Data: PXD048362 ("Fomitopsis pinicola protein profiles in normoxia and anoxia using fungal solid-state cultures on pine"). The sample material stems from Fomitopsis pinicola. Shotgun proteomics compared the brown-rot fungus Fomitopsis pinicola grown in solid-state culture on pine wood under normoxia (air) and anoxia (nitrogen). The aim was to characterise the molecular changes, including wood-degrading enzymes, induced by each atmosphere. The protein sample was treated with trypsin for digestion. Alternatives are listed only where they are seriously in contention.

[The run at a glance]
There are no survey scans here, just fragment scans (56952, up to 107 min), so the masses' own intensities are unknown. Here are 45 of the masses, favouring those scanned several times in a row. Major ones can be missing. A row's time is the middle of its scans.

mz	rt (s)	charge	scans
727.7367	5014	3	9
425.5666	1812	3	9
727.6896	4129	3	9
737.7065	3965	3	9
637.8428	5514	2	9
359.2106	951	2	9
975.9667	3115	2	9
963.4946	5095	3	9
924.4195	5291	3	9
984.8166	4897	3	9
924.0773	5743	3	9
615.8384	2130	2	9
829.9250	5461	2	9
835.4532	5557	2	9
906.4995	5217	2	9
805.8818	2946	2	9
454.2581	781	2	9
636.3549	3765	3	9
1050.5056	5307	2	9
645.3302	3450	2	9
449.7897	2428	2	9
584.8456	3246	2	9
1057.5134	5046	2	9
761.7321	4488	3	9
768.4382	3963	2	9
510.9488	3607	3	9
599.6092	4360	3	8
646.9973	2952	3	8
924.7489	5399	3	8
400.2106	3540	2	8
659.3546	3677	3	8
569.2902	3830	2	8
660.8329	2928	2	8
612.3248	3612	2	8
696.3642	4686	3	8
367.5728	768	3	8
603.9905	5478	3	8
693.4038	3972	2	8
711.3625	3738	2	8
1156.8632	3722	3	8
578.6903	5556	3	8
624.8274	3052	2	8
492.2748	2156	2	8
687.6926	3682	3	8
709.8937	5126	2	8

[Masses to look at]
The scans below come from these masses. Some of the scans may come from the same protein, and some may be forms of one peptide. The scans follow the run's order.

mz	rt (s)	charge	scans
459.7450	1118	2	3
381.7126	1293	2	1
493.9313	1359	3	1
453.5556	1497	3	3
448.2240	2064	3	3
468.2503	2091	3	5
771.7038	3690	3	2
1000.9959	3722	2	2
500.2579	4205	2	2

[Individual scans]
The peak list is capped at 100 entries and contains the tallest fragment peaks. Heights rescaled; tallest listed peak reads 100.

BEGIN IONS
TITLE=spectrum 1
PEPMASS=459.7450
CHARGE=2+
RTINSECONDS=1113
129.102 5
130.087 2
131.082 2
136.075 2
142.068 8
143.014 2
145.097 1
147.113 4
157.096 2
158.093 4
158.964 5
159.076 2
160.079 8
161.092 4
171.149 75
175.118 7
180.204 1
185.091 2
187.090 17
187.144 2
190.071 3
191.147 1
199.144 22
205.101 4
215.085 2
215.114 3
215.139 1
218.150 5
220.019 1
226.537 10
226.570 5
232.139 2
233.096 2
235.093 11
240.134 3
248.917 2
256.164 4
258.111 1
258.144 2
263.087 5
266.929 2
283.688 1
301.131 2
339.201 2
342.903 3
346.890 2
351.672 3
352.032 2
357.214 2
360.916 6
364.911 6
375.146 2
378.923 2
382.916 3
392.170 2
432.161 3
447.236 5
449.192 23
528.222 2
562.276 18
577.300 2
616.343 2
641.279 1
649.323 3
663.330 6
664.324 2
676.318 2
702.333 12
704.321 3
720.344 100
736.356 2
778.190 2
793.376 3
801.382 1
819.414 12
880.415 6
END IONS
Best hit: VVGTIGC[Carbamidomethyl]GR
Match probability: 99%
Next best: none in contention
Source protein: Formate dehydrogenase (FOMPIDRAFT_1039841, S8G416, Fomitopsis schrenkii)
Assignments:
internal VG-CO	129.102
internal GT-CO	131.082
internal VG	157.096
y1-NH3	158.093
internal GT	159.076
a2	171.149
y1	175.118
internal TI-CO	187.144
b2	199.144
y2-NH3	215.114
internal TI	215.139
y2	232.139
internal VGT-H2O	240.134
b3	256.164
internal VGT	258.144
b4-H2O	339.201
y7-H2O(2+)	351.672
b4	357.214
y3-NH3	375.146
y3	392.170
y4-NH3	432.161
y4	449.192
y5	562.276
y7-H2O	702.333
y7	720.344
y8	819.414

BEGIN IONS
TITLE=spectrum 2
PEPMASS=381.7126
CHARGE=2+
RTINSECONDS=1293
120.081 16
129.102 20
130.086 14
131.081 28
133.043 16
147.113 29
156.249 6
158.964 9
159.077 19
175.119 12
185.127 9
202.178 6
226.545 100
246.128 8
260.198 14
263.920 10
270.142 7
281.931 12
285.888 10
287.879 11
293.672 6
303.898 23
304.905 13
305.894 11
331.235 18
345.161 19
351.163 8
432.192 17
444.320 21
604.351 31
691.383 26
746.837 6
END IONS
Best hit: ASC[Carbamidomethyl]LALK
Match probability: 98%
Next best: none in contention
Source protein: dihydrolipoyllysine-residue succinyltransferase (FOMPIDRAFT_1160576, S8FV18, Fomitopsis schrenkii)
Assignments:
y1-H2O	129.102
y1-NH3	130.086
a2	131.081
imm. C(cam)	133.043
y1	147.113
b2	159.077
y2	260.198
y3	331.235
internal C[Carbamidomethyl]LA	345.161
b4	432.192
y4	444.320
y5	604.351
y6	691.383

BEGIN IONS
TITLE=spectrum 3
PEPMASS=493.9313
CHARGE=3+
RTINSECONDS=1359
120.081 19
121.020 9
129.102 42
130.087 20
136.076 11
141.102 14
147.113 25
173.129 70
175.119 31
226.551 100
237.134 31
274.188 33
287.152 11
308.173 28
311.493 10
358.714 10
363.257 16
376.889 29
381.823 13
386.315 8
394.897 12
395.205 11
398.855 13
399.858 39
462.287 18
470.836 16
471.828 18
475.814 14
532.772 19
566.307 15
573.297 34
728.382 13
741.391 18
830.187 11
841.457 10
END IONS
Best hit: SLSKPPEPAPSDVR
Match probability: 90%
Next best: none in contention
Source protein: dihydrolipoyllysine-residue succinyltransferase (FOMPIDRAFT_1160576, S8FV18, Fomitopsis schrenkii)
Assignments:
a2	173.129
y1	175.119
y2	274.188
y5(2+)	287.152
y10(2+)	532.772
y5	573.297
y7	741.391

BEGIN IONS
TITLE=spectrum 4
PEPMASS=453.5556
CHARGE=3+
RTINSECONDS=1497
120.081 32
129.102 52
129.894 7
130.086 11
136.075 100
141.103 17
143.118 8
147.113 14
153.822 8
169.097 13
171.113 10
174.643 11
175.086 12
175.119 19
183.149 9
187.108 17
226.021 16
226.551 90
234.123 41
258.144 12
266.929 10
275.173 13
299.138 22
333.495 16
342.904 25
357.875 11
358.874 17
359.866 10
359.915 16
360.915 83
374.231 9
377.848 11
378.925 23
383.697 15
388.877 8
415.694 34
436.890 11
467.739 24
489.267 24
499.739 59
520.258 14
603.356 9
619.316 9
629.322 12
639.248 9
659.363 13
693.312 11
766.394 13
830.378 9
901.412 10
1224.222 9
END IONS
Best hit: NFVPAHEM[Oxidation]IER
Match probability: 99%
Next best: none in contention
Source protein: Formate dehydrogenase (FOMPIDRAFT_1039841, S8G416, Fomitopsis schrenkii)
Assignments:
imm. F	120.081
y1	175.119
a2	234.123
y8(3+)	333.495
y6-CH4SO(2+)	383.697
y6(2+)	415.694
y8-CH4SO(2+)	467.739
y8(2+)	499.739
y5-CH4SO	629.322
y5	693.312
y6	830.378
y7	901.412

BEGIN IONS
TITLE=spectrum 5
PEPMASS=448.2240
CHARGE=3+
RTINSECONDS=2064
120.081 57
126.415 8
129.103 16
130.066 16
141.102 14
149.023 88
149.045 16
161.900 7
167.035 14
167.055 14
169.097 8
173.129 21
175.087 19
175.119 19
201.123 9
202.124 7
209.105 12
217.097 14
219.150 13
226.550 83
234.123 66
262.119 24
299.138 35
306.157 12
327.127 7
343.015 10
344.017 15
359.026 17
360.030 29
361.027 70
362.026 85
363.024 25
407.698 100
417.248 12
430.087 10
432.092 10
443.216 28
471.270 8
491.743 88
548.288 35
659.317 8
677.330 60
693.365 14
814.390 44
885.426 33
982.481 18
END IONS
Compared with scan 4, the neutral mass is about 15.99 Da lighter. Shared peaks include that scan's y1. Moved by the same mass, divided by the ion's charge: that scan's y5 to 677.330, y6 to 814.390, y6(2+) to 407.698, y7 to 885.426, y8(2+) to 491.743.
Best hit: NFVPAHEMIER
Match probability: 99%
Next best: none in contention
Source protein: Formate dehydrogenase (FOMPIDRAFT_1039841, S8G416, Fomitopsis schrenkii)
Assignments:
imm. F	120.081
internal PA-CO	141.102
internal PA	169.097
y1	175.119
internal AH	209.105
a2	234.123
b2	262.119
internal PAH	306.157
y6(2+)	407.698
y3	417.248
y7(2+)	443.216
y8(2+)	491.743
y4	548.288
y5-H2O	659.317
y5	677.330
y6	814.390
y7	885.426
y8	982.481

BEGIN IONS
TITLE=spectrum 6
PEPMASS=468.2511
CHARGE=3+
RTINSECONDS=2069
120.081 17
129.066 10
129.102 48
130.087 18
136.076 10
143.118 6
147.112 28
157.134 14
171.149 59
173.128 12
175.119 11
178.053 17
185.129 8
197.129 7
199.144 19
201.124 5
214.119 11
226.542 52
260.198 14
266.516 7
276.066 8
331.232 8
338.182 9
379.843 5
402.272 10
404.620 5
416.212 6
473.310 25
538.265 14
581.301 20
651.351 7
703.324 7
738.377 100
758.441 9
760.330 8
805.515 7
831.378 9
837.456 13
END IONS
Best hit: GAIC[Carbamidomethyl]DKDAVAAALK
Match probability: 99%
Next best: none in contention
Source protein: Formate dehydrogenase (FOMPIDRAFT_1039841, S8G416, Fomitopsis schrenkii)
Assignments:
b2	129.066
y1-H2O	129.102
y1-NH3	130.087
y1	147.112
internal AAA	214.119
y2	260.198
y3	331.232
y4	402.272
y5	473.310
y11(2+)	581.301
y8	758.441
b7	760.330

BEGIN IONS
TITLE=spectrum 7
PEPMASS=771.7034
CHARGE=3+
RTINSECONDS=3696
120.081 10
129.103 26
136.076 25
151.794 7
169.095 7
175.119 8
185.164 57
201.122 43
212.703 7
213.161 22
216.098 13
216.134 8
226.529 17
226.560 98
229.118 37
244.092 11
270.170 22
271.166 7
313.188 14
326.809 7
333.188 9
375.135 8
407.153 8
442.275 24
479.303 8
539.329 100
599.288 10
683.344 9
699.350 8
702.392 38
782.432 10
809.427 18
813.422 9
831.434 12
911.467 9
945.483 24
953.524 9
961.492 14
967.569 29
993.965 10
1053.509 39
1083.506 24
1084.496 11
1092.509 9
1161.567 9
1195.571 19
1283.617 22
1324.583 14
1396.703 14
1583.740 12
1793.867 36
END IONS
Best hit: DLVSQC[Carbamidomethyl]DVITVNC[Carbamidomethyl]PLHEGTR
Match probability: 90%
Next best: none in contention
Source protein: Formate dehydrogenase (FOMPIDRAFT_1039841, S8G416, Fomitopsis schrenkii)
Assignments:
y1	175.119
a2	201.122
b2	229.118
y3	333.188
y5	599.288
y7	809.427
y9	1083.506
y11	1283.617
y12	1396.703

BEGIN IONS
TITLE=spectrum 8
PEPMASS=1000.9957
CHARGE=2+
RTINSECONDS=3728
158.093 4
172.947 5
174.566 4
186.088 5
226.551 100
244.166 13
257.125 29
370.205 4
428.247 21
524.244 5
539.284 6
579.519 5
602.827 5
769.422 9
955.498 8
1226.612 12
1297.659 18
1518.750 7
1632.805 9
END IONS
Best hit: AGQINGYAGDVWNVQPSPK
Match probability: 90%
Next best: none in contention
Source protein: Formate dehydrogenase (FOMPIDRAFT_1039841, S8G416, Fomitopsis schrenkii)
Assignments:
internal GQ-CO	158.093
internal GQ	186.088
y2	244.166
b3	257.125
b4	370.205
y4	428.247
b6-NH3	524.244
y5-NH3	539.284
y7	769.422
y8	955.498
y11	1226.612
y12	1297.659

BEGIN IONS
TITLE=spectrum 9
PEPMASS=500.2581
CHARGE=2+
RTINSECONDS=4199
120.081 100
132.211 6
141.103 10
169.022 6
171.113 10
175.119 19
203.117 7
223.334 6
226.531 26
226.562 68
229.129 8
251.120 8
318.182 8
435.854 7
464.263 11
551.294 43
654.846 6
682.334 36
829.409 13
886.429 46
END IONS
Best hit: LGFMSAFAR
Match probability: 99%
Next best: none in contention
Source protein: dihydrolipoyllysine-residue succinyltransferase (FOMPIDRAFT_1160576, S8FV18, Fomitopsis schrenkii)
Assignments:
imm. F	120.081
b2	171.113
y1	175.119
y2-NH3	229.129
b3	318.182
y4	464.263
y5	551.294
y6	682.334
y7	829.409
y8	886.429

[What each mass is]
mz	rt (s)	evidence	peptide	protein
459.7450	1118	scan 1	VVGTIGC[Carbamidomethyl]GR	Formate dehydrogenase (S8G416)
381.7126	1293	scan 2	ASC[Carbamidomethyl]LALK	dihydrolipoyllysine-residue succinyltransferase (S8FV18)
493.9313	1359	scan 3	SLSKPPEPAPSDVR	dihydrolipoyllysine-residue succinyltransferase (S8FV18)
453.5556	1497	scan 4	NFVPAHEM[Oxidation]IER	Formate dehydrogenase (S8G416)
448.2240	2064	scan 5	NFVPAHEMIER	Formate dehydrogenase (S8G416)
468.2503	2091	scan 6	GAIC[Carbamidomethyl]DKDAVAAALK	Formate dehydrogenase (S8G416)
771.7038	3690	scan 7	DLVSQC[Carbamidomethyl]DVITVNC[Carbamidomethyl]PLHEGTR	Formate dehydrogenase (S8G416)
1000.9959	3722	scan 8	AGQINGYAGDVWNVQPSPK	Formate dehydrogenase (S8G416)
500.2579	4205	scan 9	LGFMSAFAR	dihydrolipoyllysine-residue succinyltransferase (S8FV18)

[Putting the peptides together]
- Scans 1, 4, 5, 6, 7 and 8: 5 peptides of Formate dehydrogenase (FOMPIDRAFT_1039841, S8G416, Fomitopsis schrenkii). These scans cover residues 135-145, 164-172, 215-234 and 257-289 of its 358 residues.
- Scans 2, 3 and 9: 3 peptides of dihydrolipoyllysine-residue succinyltransferase (FOMPIDRAFT_1160576, S8FV18, Fomitopsis schrenkii). These scans cover residues 156-169 and 269-284 of its 441 residues.